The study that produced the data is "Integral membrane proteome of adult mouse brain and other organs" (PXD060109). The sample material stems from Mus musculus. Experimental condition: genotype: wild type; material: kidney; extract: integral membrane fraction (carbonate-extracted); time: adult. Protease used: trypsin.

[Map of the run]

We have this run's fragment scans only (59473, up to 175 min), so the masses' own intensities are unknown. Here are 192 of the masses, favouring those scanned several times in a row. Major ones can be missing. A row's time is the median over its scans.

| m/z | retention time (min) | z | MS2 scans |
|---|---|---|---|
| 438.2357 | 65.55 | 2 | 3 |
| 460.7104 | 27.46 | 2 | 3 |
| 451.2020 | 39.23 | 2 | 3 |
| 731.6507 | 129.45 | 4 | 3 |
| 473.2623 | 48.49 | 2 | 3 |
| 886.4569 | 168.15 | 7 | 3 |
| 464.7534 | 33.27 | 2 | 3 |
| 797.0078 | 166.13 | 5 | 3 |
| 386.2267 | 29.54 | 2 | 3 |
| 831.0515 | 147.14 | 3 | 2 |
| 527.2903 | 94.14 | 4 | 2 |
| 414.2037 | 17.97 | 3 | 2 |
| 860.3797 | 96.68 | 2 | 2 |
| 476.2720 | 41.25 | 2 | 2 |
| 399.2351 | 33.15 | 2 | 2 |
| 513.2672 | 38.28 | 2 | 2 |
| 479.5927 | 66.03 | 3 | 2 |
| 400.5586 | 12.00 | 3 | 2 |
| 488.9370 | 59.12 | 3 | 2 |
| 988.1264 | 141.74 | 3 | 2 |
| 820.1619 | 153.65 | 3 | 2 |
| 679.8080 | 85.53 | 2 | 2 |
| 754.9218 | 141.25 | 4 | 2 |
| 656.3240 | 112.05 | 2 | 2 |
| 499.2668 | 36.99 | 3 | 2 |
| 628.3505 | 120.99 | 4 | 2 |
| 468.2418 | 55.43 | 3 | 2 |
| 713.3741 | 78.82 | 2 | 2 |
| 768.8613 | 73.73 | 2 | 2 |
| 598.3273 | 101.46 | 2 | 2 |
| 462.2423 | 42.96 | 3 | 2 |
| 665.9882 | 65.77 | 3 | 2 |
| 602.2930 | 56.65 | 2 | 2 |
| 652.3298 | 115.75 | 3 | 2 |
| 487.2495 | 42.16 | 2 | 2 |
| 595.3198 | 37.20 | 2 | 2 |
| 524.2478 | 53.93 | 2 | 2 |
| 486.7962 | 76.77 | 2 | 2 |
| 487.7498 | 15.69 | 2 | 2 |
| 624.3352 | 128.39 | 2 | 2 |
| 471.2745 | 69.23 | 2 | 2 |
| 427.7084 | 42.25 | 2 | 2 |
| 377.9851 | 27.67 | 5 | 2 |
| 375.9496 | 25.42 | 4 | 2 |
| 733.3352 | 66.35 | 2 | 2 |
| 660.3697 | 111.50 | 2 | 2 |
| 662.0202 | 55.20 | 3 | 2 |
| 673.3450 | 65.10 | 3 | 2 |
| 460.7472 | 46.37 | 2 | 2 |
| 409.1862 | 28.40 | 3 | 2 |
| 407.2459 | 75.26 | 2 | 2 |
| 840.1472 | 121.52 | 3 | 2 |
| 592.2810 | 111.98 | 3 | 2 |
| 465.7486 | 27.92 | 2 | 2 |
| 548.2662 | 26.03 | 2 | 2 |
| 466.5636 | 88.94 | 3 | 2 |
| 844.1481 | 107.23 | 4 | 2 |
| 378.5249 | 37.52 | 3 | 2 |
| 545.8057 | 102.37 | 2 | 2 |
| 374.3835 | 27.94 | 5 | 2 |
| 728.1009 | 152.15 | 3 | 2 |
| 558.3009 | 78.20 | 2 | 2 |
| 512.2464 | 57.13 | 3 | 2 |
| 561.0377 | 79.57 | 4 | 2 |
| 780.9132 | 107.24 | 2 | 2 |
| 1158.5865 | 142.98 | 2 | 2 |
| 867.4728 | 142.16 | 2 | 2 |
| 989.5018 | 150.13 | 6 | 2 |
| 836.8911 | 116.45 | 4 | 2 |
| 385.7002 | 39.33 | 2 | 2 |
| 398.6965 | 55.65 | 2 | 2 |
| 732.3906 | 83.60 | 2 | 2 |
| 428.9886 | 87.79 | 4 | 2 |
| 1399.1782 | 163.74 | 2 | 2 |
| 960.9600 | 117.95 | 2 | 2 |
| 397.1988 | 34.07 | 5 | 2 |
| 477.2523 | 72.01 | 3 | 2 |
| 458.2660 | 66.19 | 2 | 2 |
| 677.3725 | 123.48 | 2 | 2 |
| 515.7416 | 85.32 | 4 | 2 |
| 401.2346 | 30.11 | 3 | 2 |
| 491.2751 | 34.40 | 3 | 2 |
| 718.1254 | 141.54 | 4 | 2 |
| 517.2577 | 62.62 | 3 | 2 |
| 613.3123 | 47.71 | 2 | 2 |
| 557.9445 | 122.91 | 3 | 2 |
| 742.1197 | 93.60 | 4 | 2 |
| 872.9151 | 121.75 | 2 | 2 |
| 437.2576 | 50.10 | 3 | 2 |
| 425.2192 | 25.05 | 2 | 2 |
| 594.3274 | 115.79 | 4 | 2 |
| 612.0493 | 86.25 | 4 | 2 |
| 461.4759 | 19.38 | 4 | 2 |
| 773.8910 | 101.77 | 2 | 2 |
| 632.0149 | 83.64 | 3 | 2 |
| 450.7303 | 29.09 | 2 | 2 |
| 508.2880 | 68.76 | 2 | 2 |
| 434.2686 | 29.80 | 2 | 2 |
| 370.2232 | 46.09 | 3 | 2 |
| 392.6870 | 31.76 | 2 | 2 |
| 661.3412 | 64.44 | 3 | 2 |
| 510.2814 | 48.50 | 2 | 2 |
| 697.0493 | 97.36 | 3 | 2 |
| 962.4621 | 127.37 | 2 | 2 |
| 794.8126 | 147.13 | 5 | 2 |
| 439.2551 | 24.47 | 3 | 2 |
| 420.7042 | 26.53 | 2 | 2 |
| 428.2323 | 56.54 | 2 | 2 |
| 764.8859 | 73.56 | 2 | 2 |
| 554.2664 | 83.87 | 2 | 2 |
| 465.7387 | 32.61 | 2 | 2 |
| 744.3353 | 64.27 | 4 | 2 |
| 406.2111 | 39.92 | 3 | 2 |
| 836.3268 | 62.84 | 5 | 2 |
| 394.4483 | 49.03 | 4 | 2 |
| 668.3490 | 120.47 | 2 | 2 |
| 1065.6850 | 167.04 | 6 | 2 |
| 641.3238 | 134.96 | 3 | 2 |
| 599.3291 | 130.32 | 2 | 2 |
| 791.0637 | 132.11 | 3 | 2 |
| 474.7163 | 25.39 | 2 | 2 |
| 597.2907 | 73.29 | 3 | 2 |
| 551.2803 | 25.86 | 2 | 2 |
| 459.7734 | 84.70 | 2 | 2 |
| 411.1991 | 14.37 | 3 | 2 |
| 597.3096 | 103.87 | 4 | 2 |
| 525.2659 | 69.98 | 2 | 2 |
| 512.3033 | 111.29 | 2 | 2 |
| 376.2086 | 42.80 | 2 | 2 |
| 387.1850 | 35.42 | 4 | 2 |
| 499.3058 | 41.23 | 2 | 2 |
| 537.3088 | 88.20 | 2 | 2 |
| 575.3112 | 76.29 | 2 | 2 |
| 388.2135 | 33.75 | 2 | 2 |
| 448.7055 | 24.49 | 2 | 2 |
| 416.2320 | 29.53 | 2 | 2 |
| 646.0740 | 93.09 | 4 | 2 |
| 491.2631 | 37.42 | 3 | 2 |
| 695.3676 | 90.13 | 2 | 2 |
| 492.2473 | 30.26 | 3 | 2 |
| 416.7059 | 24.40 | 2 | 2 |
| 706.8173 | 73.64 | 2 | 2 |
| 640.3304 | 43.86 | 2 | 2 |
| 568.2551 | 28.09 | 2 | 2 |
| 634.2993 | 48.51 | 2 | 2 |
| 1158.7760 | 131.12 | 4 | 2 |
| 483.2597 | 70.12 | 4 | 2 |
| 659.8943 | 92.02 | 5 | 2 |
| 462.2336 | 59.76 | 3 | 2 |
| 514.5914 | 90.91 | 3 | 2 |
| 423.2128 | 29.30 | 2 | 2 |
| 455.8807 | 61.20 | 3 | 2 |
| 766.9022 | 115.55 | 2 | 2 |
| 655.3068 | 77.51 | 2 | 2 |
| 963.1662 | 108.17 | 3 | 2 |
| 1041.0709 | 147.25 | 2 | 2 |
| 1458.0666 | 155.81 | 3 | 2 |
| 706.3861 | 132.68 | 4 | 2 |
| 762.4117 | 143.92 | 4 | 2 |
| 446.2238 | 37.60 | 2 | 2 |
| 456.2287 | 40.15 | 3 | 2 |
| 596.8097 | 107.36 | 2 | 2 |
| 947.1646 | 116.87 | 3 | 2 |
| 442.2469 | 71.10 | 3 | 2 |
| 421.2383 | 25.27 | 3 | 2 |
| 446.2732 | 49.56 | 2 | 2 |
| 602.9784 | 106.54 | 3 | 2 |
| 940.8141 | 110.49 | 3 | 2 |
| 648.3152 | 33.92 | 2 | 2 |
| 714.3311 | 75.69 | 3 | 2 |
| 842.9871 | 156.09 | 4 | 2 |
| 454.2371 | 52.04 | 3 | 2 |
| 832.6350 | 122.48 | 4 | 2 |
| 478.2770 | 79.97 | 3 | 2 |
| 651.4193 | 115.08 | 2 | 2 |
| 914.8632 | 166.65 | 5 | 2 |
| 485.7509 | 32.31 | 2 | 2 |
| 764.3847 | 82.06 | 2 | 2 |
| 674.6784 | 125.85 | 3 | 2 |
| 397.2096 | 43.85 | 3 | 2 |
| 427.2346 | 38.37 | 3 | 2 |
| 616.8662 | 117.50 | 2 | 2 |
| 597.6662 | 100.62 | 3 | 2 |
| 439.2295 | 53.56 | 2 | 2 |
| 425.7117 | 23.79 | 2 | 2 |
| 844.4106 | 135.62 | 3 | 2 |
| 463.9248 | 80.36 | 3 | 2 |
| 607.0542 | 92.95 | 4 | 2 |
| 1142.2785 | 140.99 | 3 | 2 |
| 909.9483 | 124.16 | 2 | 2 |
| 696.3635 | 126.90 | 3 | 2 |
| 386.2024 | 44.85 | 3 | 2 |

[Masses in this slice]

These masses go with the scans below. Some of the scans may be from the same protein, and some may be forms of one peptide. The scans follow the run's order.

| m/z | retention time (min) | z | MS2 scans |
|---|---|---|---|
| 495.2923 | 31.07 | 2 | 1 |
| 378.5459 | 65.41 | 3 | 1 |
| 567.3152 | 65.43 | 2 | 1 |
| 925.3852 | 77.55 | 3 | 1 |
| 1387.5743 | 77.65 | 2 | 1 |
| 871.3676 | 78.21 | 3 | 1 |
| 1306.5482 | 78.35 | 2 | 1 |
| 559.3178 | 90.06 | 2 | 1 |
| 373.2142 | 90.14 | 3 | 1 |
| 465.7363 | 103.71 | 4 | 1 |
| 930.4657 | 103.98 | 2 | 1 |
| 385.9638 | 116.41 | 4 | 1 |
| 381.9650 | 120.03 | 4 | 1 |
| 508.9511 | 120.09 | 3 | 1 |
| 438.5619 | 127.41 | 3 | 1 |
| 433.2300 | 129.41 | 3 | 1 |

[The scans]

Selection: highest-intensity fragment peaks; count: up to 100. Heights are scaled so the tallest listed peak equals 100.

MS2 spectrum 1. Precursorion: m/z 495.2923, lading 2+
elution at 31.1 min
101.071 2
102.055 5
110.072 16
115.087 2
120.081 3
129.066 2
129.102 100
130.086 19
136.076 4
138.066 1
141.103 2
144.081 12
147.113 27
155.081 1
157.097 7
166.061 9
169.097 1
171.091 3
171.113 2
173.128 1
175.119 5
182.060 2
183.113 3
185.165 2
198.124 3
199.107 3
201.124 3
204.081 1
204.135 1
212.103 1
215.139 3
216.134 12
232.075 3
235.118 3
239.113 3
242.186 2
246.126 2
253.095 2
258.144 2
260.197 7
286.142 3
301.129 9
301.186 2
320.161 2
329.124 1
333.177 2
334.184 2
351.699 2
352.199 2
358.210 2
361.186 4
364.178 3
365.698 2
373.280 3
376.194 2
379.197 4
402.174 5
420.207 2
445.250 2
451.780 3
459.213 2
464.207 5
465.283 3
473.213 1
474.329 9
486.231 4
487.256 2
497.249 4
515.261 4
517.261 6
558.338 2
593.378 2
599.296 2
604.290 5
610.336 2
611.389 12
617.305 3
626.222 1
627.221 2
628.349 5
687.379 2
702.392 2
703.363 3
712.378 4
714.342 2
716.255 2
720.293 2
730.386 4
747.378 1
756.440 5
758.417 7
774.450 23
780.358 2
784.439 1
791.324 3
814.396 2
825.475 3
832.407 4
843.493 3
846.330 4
Peak identities: 110.072 Imm-H; 129.102 y1-H2O; 130.086 y1-NH3; 136.076 Imm-Y; 147.113 y1; 198.124 b2-H2O; 199.107 b2-NH3; 216.134 b2; 242.186 y2-H2O; 260.197 y2; 352.199 int. HTL; 361.186 b3-H2O; 365.698 b6²⁺; 373.280 y3; 379.197 b3; 451.780 y7²⁺; 465.283 int. HTLL; 474.329 y4; 515.261 int. YHTL; 593.378 y5-H2O; 599.296 b5-H2O; 611.389 y5; 617.305 b5; 702.392 a6; 712.378 b6-H2O; 730.386 b6; 756.440 y6-H2O; 774.450 y6
Call: SKYHTLLK (high)

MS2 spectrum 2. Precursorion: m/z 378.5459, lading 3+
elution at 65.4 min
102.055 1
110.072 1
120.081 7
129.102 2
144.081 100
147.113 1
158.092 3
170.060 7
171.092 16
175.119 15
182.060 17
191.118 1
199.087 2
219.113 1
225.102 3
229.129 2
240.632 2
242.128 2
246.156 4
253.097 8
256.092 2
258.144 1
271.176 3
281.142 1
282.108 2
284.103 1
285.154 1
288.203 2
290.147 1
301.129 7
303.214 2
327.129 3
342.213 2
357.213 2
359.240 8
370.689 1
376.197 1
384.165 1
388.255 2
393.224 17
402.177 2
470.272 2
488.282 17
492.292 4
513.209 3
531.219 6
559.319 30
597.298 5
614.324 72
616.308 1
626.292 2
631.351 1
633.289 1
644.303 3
Peak identities: 102.055 Imm-E; 129.102 y1-H2O; 147.113 y1; 258.144 y2-NH3; 357.213 b3; 388.255 y3; 633.289 b5
Call: KDIM(ox)ELLQK (fairly high)

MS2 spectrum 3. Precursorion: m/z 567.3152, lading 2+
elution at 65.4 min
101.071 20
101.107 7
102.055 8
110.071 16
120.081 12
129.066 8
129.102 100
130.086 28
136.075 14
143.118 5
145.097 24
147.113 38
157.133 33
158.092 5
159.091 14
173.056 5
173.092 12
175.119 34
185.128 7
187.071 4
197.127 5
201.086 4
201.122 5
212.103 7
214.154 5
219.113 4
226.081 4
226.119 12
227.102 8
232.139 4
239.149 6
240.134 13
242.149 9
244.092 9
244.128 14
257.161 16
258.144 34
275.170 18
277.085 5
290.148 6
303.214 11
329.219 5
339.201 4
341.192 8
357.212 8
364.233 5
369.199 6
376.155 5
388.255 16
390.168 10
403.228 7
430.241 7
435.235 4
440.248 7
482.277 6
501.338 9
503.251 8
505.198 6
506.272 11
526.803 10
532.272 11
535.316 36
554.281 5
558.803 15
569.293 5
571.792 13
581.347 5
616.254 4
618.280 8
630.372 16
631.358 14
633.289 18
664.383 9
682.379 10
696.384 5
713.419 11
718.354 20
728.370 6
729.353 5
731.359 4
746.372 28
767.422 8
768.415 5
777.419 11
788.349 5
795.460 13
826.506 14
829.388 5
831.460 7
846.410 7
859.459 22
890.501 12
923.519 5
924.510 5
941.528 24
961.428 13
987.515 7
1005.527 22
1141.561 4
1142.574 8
Same neutral mass as scan 2, at another charge and at about the same time. The peaks in common include that scan's b3, b5, y1 and y3.
Peak identities: 101.071 Imm-Q; 101.107 a1; 102.055 Imm-E; 129.102 y1-H2O; 130.086 y1-NH3; 147.113 y1; 226.119 b2-H2O; 227.102 b2-NH3; 244.128 b2; 257.161 y2-H2O; 258.144 y2-NH3; 275.170 y2; 329.219 a3; 339.201 b3-H2O; 357.212 b3; 376.155 int. DIM(ox); 388.255 y3; 390.168 int. IM(ox)E; 440.248 b4-CH4SO; 501.338 y4; 503.251 int. IM(ox)EL; 505.198 int. DIM(ox)E; 535.316 p-CH4SO²⁺; 558.803 p-NH3²⁺; 569.293 b5-CH4SO; 633.289 b5; 682.379 b6-CH4SO; 713.419 y6-CH4SO; 728.370 b6-H2O; 729.353 b6-NH3; 746.372 b6; 777.419 y6; 795.460 b7-CH4SO; 826.506 y7-CH4SO; 831.460 a7; 859.459 b7; 890.501 y7; 923.519 b8-CH4SO; 941.528 y8-CH4SO; 987.515 b8; 1005.527 y8
Call: KDIM(ox)ELLQK (high)

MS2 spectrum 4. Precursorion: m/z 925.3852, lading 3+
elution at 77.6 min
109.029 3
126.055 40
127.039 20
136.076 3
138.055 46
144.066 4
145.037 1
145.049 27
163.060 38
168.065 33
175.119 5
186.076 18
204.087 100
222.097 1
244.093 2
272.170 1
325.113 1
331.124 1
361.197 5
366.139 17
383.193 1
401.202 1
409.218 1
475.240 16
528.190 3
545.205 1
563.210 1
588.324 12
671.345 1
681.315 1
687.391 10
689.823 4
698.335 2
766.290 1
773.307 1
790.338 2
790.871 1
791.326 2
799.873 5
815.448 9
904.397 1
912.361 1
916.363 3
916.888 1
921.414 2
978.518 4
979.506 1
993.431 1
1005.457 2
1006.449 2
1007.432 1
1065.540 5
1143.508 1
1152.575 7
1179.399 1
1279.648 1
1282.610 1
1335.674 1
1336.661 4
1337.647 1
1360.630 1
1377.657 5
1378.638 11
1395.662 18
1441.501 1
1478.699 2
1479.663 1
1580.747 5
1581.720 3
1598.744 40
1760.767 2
Peak identities: 136.076 Imm-Y; 138.055 ox HexNAc fragment; 144.066 ox HexNAc fragment; 168.065 ox HexNAc-2H2O; 175.119 y1; 186.076 ox HexNAc-H2O; 204.087 ox HexNAc; 244.093 b2; 331.124 b3; 361.197 y2; 366.139 ox HexHexNAc; 475.240 y3; 528.190 ox Hex2HexNAc; 563.210 b5-H2O; 588.324 y4; 687.391 y5; 698.335 Y0²⁺; 790.338 b7-H2O; 791.326 b7-NH3; 799.873 Y1²⁺; 815.448 y6; 904.397 b8-NH3; 978.518 y7; 1065.540 y8; 1152.575 y9; 1395.662 Y0; 1598.744 Y1
Call: EN(HexNAc2Hex6)SSYQVINWR (fairly high)

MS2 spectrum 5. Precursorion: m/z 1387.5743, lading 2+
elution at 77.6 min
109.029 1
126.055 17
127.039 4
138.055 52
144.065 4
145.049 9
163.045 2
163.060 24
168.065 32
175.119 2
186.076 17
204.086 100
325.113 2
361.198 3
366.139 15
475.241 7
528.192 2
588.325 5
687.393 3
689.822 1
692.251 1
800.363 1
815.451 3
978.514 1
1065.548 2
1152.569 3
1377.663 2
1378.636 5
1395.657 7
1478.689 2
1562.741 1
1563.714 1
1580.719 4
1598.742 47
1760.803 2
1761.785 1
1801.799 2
Peak identities: 138.055 ox HexNAc fragment; 144.065 ox HexNAc fragment; 168.065 ox HexNAc-2H2O; 175.119 y1; 186.076 ox HexNAc-H2O; 204.086 ox HexNAc; 361.198 y2; 366.139 ox HexHexNAc; 475.241 y3; 528.192 ox Hex2HexNAc; 588.325 y4; 687.393 y5; 692.251 b6-NH3; 815.451 y6; 978.514 y7; 1065.548 y8; 1152.569 y9; 1395.657 Y0; 1598.742 Y1
Call: EN(HexNAc2Hex6)SSYQVINWR (fairly high)

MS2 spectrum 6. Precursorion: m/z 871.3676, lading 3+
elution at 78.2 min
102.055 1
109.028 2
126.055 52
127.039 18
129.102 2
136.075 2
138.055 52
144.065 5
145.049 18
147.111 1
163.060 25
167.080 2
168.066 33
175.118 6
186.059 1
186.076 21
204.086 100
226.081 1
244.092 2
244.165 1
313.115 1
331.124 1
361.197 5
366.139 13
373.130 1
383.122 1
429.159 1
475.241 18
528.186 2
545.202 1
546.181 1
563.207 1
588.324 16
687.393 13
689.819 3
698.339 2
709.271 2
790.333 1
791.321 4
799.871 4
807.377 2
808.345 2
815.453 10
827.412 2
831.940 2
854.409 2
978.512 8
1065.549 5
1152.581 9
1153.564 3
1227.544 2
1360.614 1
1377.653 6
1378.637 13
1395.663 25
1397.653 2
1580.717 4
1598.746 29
Peak identities: 102.055 a1; 136.075 Imm-Y; 138.055 ox HexNAc fragment; 144.065 ox HexNAc fragment; 168.066 ox HexNAc-2H2O; 175.118 y1; 186.076 ox HexNAc-H2O; 204.086 ox HexNAc; 226.081 b2-H2O; 244.092 b2; 313.115 b3-H2O; 331.124 b3; 361.197 y2; 366.139 ox HexHexNAc; 475.241 y3; 528.186 ox Hex2HexNAc; 563.207 b5-H2O; 588.324 y4; 687.393 y5; 698.339 Y0²⁺; 709.271 b6; 790.333 b7-H2O; 791.321 b7-NH3; 799.871 Y1²⁺; 808.345 b7; 815.453 y6; 978.512 y7; 1065.549 y8; 1152.581 y9; 1395.663 Y0; 1598.746 Y1
Call: EN(HexNAc2Hex5)SSYQVINWR (fairly high)

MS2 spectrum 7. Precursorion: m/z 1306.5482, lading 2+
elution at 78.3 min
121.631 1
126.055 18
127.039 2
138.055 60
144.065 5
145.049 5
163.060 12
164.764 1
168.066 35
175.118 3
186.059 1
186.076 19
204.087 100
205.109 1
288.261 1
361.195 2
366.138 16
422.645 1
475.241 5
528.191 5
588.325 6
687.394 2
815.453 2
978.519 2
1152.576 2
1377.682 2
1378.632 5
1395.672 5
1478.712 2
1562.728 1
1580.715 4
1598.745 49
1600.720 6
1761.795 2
Peak identities: 138.055 ox HexNAc fragment; 144.065 ox HexNAc fragment; 168.066 ox HexNAc-2H2O; 175.118 y1; 186.076 ox HexNAc-H2O; 204.087 ox HexNAc; 361.195 y2; 366.138 ox HexHexNAc; 475.241 y3; 528.191 ox Hex2HexNAc; 588.325 y4; 687.394 y5; 815.453 y6; 978.519 y7; 1152.576 y9; 1395.672 Y0; 1598.745 Y1
Call: EN(HexNAc2Hex5)SSYQVINWR (fairly high)

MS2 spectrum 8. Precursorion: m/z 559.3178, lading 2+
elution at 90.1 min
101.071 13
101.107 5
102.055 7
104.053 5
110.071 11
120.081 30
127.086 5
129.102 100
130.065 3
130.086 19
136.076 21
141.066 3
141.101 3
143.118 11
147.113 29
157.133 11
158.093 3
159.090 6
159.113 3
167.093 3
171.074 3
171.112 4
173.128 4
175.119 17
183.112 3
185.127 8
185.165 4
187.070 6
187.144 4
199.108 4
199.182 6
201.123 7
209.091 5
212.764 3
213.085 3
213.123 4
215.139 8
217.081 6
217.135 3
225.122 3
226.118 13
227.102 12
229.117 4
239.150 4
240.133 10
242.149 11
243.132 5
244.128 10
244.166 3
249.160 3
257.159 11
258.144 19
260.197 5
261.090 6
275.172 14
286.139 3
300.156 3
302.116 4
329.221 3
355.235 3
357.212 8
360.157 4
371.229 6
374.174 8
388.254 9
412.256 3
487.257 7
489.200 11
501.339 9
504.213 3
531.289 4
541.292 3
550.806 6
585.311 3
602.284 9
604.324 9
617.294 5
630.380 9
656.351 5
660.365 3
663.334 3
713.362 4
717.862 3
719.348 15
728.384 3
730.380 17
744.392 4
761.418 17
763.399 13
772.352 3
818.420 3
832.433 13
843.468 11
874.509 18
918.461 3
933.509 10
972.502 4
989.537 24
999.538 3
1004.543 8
Relative to scan 3, this peptide measures about 15.99 Da lighter. Recurring here: scan 3's b2, b3, y1, y2, y3 and y4. Moved by the same mass: that scan's b5 to 617.294, b6 to 730.380, b7 to 843.468, y6 to 761.418, y7 to 874.509.
Peak identities: 101.071 Imm-Q; 101.107 a1; 102.055 Imm-E; 104.053 Imm-M; 129.102 y1-H2O; 130.086 y1-NH3; 147.113 y1; 226.118 b2-H2O; 227.102 b2-NH3; 244.128 b2; 257.159 y2-H2O; 258.144 y2-NH3; 275.172 y2; 329.221 a3; 355.235 int. LLQ; 357.212 b3; 360.157 int. DIM; 371.229 y3-NH3; 374.174 int. IME; 388.254 y3; 487.257 int. IMEL; 489.200 int. DIME; 501.339 y4; 550.806 p-NH3²⁺; 617.294 b5; 630.380 y5; 713.362 b6-NH3; 730.380 b6; 744.392 y6-NH3; 761.418 y6; 843.468 b7; 874.509 y7; 972.502 y8-NH3; 989.537 y8
Call: KDIMELLQK (high)

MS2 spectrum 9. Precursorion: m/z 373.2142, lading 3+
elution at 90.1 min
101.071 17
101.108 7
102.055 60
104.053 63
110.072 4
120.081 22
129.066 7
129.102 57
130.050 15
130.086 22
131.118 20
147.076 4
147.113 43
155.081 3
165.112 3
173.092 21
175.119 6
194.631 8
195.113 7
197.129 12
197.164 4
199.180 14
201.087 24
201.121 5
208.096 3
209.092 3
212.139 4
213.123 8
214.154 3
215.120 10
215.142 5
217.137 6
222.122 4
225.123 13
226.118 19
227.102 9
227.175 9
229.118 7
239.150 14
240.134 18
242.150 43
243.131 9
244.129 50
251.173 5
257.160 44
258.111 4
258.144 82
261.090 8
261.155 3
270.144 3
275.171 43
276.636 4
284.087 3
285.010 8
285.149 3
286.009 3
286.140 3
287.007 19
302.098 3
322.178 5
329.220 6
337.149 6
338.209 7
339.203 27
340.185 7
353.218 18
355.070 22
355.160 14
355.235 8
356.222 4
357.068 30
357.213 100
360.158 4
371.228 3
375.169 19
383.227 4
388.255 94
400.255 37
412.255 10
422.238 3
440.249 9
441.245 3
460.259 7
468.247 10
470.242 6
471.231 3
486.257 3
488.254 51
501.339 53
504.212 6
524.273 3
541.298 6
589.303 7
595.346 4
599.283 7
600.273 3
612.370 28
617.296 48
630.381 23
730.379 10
Same neutral mass as scan 8, in a different charge state and at about the same time. The peaks in common include scan 8's b3, b5, b6, y1, y2, y3, y4 and y5.
Peak identities: 101.071 Imm-Q; 101.108 a1; 102.055 Imm-E; 104.053 Imm-M; 129.102 y1-H2O; 130.086 y1-NH3; 147.113 y1; 194.631 y3²⁺; 199.180 int. LL-CO; 214.154 int. LQ-CO; 225.123 int. EL-H2O; 226.118 b2-H2O; 227.102 b2-NH3; 227.175 int. LL; 229.118 int. DI; 242.150 int. LQ; 243.131 int. EL; 244.129 b2; 251.173 y4²⁺; 257.160 y2-H2O; 258.144 y2-NH3; 261.090 int. ME; 275.171 y2; 329.220 a3; 339.203 b3-H2O; 340.185 b3-NH3; 355.235 int. LLQ; 357.213 b3; 360.158 int. DIM; 371.228 y3-NH3; 388.255 y3; 422.238 b7²⁺; 460.259 a4; 470.242 b4-H2O; 471.231 b4-NH3; 488.254 b4; 501.339 y4; 589.303 a5; 599.283 b5-H2O; 600.273 b5-NH3; 612.370 y5-H2O; 617.296 b5; 630.381 y5; 730.379 b6
Call: KDIMELLQK (high)

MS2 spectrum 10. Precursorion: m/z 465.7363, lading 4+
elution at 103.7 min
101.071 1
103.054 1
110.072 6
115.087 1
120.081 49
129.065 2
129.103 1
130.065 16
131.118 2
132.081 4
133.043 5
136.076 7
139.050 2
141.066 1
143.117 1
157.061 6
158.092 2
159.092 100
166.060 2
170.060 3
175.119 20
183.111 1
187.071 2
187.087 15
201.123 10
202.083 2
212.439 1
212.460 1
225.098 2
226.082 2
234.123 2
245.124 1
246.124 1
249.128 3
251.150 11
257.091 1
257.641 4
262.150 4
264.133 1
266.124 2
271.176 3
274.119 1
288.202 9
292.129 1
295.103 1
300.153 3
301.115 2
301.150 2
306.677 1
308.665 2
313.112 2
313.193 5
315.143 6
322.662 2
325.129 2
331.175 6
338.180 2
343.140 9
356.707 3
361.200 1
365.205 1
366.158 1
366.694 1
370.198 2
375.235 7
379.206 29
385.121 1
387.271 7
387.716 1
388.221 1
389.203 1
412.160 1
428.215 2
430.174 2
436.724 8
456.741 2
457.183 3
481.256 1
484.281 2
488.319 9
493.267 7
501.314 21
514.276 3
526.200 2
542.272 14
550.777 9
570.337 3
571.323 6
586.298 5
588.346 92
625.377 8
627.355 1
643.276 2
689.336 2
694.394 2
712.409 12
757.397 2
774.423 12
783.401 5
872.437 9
Peak identities: 101.071 Imm-Q; 110.072 Imm-H; 120.081 Imm-F; 133.043 Imm-C(cam); 136.076 Imm-Y; 158.092 y1-NH3; 175.119 y1; 245.124 y2-NH3; 251.150 b2; 262.150 y2; 300.153 int. ADL; 313.193 y5²⁺; 338.180 int. SHL; 356.707 y6²⁺; 361.200 b3-H2O; 375.235 y3; 379.206 b3; 428.215 y7-NH3²⁺; 436.724 y7²⁺; 488.319 y4; 493.267 y8²⁺; 514.276 a4; 542.272 b4; 550.777 y9²⁺; 586.298 y10²⁺; 625.377 y5; 689.336 b5; 694.394 y6-H2O; 712.409 y6; 872.437 y7
Call: IHQYFADLC(cam)SHLLSR (high)

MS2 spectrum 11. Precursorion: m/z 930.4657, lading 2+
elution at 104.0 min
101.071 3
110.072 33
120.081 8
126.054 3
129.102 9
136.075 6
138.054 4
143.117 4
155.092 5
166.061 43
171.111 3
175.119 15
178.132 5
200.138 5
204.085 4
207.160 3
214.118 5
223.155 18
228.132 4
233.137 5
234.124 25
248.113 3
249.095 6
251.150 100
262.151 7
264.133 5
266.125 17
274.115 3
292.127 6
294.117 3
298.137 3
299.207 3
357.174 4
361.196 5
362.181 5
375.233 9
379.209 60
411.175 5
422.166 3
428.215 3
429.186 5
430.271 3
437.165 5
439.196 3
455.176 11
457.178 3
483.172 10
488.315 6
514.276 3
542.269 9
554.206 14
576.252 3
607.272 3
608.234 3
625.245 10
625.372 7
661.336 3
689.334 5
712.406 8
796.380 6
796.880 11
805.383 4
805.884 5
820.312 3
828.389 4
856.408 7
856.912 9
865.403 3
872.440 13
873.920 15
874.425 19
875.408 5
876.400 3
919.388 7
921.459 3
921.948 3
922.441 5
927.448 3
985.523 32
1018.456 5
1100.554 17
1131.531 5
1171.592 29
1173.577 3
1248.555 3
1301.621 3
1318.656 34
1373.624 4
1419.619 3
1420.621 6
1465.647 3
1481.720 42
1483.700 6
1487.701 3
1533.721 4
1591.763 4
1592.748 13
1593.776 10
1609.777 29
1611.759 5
Same neutral mass as scan 10, at another charge and at about the same time. Shared peaks include scan 10's b5, y1, y2, y3, y4, y5, y6 and y7.
Peak identities: 101.071 Imm-Q; 110.072 Imm-H; 120.081 Imm-F; 136.075 Imm-Y; 175.119 y1; 223.155 a2; 233.137 b2-H2O; 251.150 b2; 262.151 y2; 264.133 int. QY-CO; 266.125 int. HQ; 292.127 int. QY; 361.196 b3-H2O; 362.181 b3-NH3; 375.233 y3; 379.209 b3; 428.215 y7-NH3²⁺; 429.186 int. HQY; 439.196 int. QYF; 488.315 y4; 514.276 a4; 542.269 b4; 576.252 int. HQYF; 625.372 y5; 689.334 b5; 712.406 y6; 796.380 y13-H2O²⁺; 796.880 y13-NH3²⁺; 805.383 y13²⁺; 805.884 y13²⁺ 13C; 865.403 y14-NH3²⁺; 872.440 y7; 873.920 y14²⁺; 874.425 y14²⁺ 13C; 875.408 b7; 921.459 p-H2O²⁺; 921.948 p-NH3²⁺; 985.523 y8; 1100.554 y9; 1171.592 y10; 1301.621 y11-NH3; 1318.656 y11; 1481.720 y12; 1591.763 y13-H2O; 1592.748 y13-NH3; 1609.777 y13
Call: IHQYFADLC(cam)SHLLSR (high)

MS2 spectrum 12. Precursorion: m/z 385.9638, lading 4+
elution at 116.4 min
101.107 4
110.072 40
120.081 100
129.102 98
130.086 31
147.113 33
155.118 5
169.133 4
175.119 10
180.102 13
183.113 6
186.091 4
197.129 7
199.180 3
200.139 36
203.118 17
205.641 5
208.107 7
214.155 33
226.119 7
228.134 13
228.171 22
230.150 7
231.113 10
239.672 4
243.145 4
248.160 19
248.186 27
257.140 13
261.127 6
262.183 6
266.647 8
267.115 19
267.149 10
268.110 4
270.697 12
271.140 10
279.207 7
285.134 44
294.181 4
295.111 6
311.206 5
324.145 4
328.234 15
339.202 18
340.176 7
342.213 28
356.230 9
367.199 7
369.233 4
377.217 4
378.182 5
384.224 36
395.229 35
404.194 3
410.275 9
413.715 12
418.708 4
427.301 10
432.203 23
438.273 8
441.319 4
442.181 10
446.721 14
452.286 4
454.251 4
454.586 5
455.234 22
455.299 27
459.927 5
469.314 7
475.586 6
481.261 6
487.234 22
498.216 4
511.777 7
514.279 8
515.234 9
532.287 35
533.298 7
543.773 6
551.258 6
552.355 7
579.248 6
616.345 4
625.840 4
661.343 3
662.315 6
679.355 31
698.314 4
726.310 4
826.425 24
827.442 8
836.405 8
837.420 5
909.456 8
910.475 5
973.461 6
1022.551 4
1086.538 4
Peak identities: 101.107 Imm-K; 110.072 Imm-H; 120.081 Imm-F; 129.102 y1-H2O; 130.086 y1-NH3; 147.113 y1; 228.171 b2; 230.150 y2-H2O; 248.160 y2; 266.647 y4²⁺; 342.213 b3; 356.230 int. KNI; 377.217 y3-H2O; 395.229 y3; 413.715 y6²⁺; 427.301 a4; 432.203 int. FFH; 438.273 b4-NH3; 442.181 int. M(ox)FF; 455.234 y7-CH4SO²⁺; 455.299 b4; 469.314 int. KNIL; 481.261 y11³⁺; 487.234 y7²⁺; 511.777 y8-CH4SO²⁺; 514.279 y4-H2O; 532.287 y4; 543.773 y8²⁺; 661.343 y5-H2O; 679.355 y5; 826.425 y6; 909.456 y7-CH4SO; 973.461 y7; 1022.551 y8-CH4SO; 1086.538 y8
Call: VKNILM(ox)FFHFTK (high)

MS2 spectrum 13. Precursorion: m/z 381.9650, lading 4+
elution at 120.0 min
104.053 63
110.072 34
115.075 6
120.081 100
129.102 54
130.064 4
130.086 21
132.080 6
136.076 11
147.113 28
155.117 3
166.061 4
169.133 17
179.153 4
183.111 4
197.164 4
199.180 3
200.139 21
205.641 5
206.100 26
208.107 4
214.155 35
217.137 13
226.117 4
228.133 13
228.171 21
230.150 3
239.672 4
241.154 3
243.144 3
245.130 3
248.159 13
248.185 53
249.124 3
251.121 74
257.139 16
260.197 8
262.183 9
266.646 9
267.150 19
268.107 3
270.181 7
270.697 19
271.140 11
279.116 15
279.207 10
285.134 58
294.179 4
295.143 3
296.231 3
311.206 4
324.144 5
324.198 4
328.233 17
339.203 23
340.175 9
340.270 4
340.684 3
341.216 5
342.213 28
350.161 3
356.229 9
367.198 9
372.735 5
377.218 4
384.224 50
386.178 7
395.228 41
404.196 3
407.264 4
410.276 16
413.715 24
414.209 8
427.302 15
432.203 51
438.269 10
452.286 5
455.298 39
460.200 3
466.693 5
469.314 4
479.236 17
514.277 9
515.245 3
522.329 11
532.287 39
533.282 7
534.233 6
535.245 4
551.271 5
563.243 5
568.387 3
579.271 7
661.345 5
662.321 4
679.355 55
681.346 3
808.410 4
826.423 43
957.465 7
Relative to scan 12, this peptide measures about 16.00 Da lighter. Recurring here: that scan's y1, y2, y3, y4, y4²⁺, y5, y6 and y6²⁺. Shifted by that mass, divided by the ion's charge: that scan's y7 to 957.465, y7²⁺ to 479.236.
Peak identities: 104.053 Imm-M; 110.072 Imm-H; 120.081 Imm-F; 129.102 y1-H2O; 130.086 y1-NH3; 147.113 y1; 200.139 int. NI-CO; 217.137 int. LM-CO; 228.133 int. NI; 228.171 b2; 230.150 y2-H2O; 243.144 int. KN; 245.130 int. LM; 248.159 y2; 249.124 int. FT; 251.121 int. MF-CO; 257.139 int. FH-CO; 266.646 y4²⁺; 267.150 int. FF-CO; 279.116 int. MF; 285.134 int. FH; 295.143 int. FF; 341.216 int. NIL; 342.213 b3; 356.229 int. KNI; 377.218 y3-H2O; 395.228 y3; 413.715 y6²⁺; 427.302 a4; 432.203 int. FFH; 438.269 b4-NH3; 455.298 b4; 469.314 int. KNIL; 479.236 y7²⁺; 514.277 y4-H2O; 532.287 y4; 563.243 int. MFFH; 579.271 int. FFHF; 661.345 y5-H2O; 679.355 y5; 808.410 y6-H2O; 826.423 y6; 957.465 y7
Call: VKNILMFFHFTK (high)

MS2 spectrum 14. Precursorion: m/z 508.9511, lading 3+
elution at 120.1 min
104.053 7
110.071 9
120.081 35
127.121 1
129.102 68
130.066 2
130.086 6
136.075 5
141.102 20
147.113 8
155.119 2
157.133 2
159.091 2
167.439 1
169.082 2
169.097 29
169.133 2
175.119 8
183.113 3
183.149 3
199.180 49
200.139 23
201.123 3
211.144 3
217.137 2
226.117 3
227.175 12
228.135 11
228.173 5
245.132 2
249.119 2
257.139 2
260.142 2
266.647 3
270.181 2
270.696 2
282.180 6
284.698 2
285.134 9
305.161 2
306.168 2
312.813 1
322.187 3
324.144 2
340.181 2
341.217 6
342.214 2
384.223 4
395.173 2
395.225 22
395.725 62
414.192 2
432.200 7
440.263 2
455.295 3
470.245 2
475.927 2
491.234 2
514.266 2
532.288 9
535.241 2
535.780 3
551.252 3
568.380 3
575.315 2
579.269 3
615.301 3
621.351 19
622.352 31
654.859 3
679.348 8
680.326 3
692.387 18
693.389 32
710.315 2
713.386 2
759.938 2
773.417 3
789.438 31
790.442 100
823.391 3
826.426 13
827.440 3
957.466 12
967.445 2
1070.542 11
Same neutral mass as scan 13, in a different charge state and at about the same time. The peaks in common include scan 13's b4, y1, y3, y4, y4²⁺, y5, y6 and y7.
Peak identities: 104.053 Imm-M; 110.071 Imm-H; 120.081 Imm-F; 129.102 y1-H2O; 130.086 y1-NH3; 147.113 y1; 211.144 b2-NH3; 228.173 b2; 266.647 y4²⁺; 284.698 b5²⁺; 340.181 y5²⁺; 341.217 int. NIL; 342.214 b3; 395.225 y3; 432.200 int. FFH; 455.295 b4; 475.927 y11³⁺; 532.288 y4; 535.780 y8²⁺; 568.380 b5; 579.269 int. FFHF; 679.348 y5; 713.386 y11²⁺; 826.426 y6; 957.466 y7; 1070.542 y8
Call: VKNILMFFHFTK (high)

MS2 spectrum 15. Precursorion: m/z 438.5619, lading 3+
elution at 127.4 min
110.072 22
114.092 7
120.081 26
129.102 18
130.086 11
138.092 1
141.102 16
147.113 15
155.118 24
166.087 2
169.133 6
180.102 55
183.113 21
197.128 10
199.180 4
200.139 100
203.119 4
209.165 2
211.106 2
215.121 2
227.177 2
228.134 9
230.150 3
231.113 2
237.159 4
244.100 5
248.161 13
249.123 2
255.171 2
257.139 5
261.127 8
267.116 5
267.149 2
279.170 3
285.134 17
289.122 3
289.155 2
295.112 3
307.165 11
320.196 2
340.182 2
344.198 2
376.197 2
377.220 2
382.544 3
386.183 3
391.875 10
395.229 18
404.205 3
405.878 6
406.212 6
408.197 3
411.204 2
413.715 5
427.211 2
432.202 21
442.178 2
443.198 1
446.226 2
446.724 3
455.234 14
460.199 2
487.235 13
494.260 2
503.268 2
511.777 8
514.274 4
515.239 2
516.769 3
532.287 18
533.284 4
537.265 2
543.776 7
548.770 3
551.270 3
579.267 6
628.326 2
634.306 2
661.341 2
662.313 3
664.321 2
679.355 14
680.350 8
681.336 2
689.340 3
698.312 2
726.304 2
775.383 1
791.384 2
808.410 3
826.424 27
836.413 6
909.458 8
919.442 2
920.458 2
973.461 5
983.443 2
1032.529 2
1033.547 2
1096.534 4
Relative to scan 12, this peptide measures about 227.16 Da lighter. Shared peaks include that scan's y3, y4, y5, y6, y6²⁺, y7, y7²⁺ and y8²⁺. Shifted by that mass: that scan's b4 to 228.134 (b2 here).
Peak identities: 110.072 Imm-H; 120.081 Imm-F; 129.102 y1-H2O; 130.086 y1-NH3; 147.113 y1; 199.180 int. IL-CO; 200.139 a2; 211.106 b2-NH3; 227.177 int. IL; 228.134 b2; 230.150 y2-H2O; 231.113 int. FT-H2O; 248.161 y2; 249.123 int. FT; 257.139 int. FH-CO; 261.127 int. LM(ox); 267.116 int. M(ox)F-CO; 285.134 int. FH; 295.112 int. M(ox)F; 340.182 y5²⁺; 377.220 y3-H2O; 386.183 int. HFT; 395.229 y3; 408.197 int. LM(ox)F; 413.715 y6²⁺; 432.202 int. FFH; 442.178 int. M(ox)FF; 455.234 y7-CH4SO²⁺; 487.235 y7²⁺; 511.777 y8-CH4SO²⁺; 514.274 y4-H2O; 532.287 y4; 543.776 y8²⁺; 579.267 int. FFHF; 661.341 y5-H2O; 679.355 y5; 808.410 y6-H2O; 826.424 y6; 909.458 y7-CH4SO; 919.442 b7; 973.461 y7
Call: NILM(ox)FFHFTK (high)

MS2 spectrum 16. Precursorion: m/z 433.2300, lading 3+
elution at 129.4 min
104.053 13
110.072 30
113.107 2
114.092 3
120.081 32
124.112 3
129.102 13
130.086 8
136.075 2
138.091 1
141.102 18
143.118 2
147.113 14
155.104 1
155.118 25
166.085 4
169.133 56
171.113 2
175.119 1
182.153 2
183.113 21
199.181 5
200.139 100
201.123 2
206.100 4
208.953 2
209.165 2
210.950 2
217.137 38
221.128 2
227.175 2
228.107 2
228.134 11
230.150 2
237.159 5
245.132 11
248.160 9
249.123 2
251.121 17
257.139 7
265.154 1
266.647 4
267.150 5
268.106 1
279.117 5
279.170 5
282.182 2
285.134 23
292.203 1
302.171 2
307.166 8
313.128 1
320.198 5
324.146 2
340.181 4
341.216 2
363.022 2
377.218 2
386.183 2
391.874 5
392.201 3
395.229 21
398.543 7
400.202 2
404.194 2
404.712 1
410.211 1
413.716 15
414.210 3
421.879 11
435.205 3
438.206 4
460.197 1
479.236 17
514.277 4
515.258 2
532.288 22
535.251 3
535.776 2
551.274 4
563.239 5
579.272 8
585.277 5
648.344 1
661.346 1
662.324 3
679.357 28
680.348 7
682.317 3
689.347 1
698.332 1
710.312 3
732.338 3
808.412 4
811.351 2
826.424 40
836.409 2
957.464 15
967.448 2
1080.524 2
Compared with scan 15, this peptide measures about 16.00 Da lighter. The peaks in common include scan 15's y1, y2, y3, y4, y5, y5²⁺, y6 and y6²⁺. Moved by the same mass, divided by the ion's charge: that scan's y7 to 957.464, y7²⁺ to 479.236, y8²⁺ to 535.776.
Peak identities: 104.053 Imm-M; 110.072 Imm-H; 120.081 Imm-F; 129.102 y1-H2O; 130.086 y1-NH3; 147.113 y1; 199.181 int. IL-CO; 200.139 a2; 217.137 int. LM-CO; 221.128 int. FT-CO; 227.175 int. IL; 228.134 b2; 230.150 y2-H2O; 245.132 int. LM; 248.160 y2; 249.123 int. FT; 251.121 int. MF-CO; 257.139 int. FH-CO; 266.647 y4²⁺; 279.117 int. MF; 285.134 int. FH; 340.181 y5²⁺; 341.216 b3; 377.218 y3-H2O; 386.183 int. HFT; 392.201 int. LMF; 395.229 y3; 404.712 y6-H2O²⁺; 413.716 y6²⁺; 479.236 y7²⁺; 514.277 y4-H2O; 515.258 y4-NH3; 532.288 y4; 535.776 y8²⁺; 563.239 int. MFFH; 579.272 int. FFHF; 661.346 y5-H2O; 662.324 y5-NH3; 679.357 y5; 808.412 y6-H2O; 826.424 y6; 957.464 y7
Call: NILMFFHFTK (high)

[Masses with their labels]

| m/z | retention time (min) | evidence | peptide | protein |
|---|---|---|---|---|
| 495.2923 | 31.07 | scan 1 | SKYHTLLK | Ugt3a1 |
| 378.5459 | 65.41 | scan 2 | KDIM(ox)ELLQK | Ugt3a1 |
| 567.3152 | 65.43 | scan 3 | KDIM(ox)ELLQK | Ugt3a1 |
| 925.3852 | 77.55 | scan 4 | EN(HexNAc2Hex6)SSYQVINWR | Ugt3a1 |
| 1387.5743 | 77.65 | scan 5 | EN(HexNAc2Hex6)SSYQVINWR | Ugt3a1 |
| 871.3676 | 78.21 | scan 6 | EN(HexNAc2Hex5)SSYQVINWR | Ugt3a1 |
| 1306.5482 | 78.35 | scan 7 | EN(HexNAc2Hex5)SSYQVINWR | Ugt3a1 |
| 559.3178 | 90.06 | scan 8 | KDIMELLQK | Ugt3a1 |
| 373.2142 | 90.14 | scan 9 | KDIMELLQK | Ugt3a1 |
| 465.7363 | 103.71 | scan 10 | IHQYFADLC(cam)SHLLSR | Ugt3a1 |
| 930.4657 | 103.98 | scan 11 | IHQYFADLC(cam)SHLLSR | Ugt3a1 |
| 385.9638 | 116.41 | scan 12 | VKNILM(ox)FFHFTK | Ugt3a1 |
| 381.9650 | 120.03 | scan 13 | VKNILMFFHFTK | Ugt3a1 |
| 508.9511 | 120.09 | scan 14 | VKNILMFFHFTK | Ugt3a1 |
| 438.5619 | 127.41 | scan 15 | NILM(ox)FFHFTK | Ugt3a1 |
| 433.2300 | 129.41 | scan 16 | NILMFFHFTK | Ugt3a1 |

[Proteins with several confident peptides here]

- Scans 1, 2, 3, 4, 5, 6, 7, 8, 9, 10, 11, 12, 13, 14, 15 and 16: 6 peptides of UDP-glucuronosyltransferase 3A1 (Ugt3a1, Q3UP75). These scans cover residues 69-79, 104-135 and 201-212 of its 523 residues.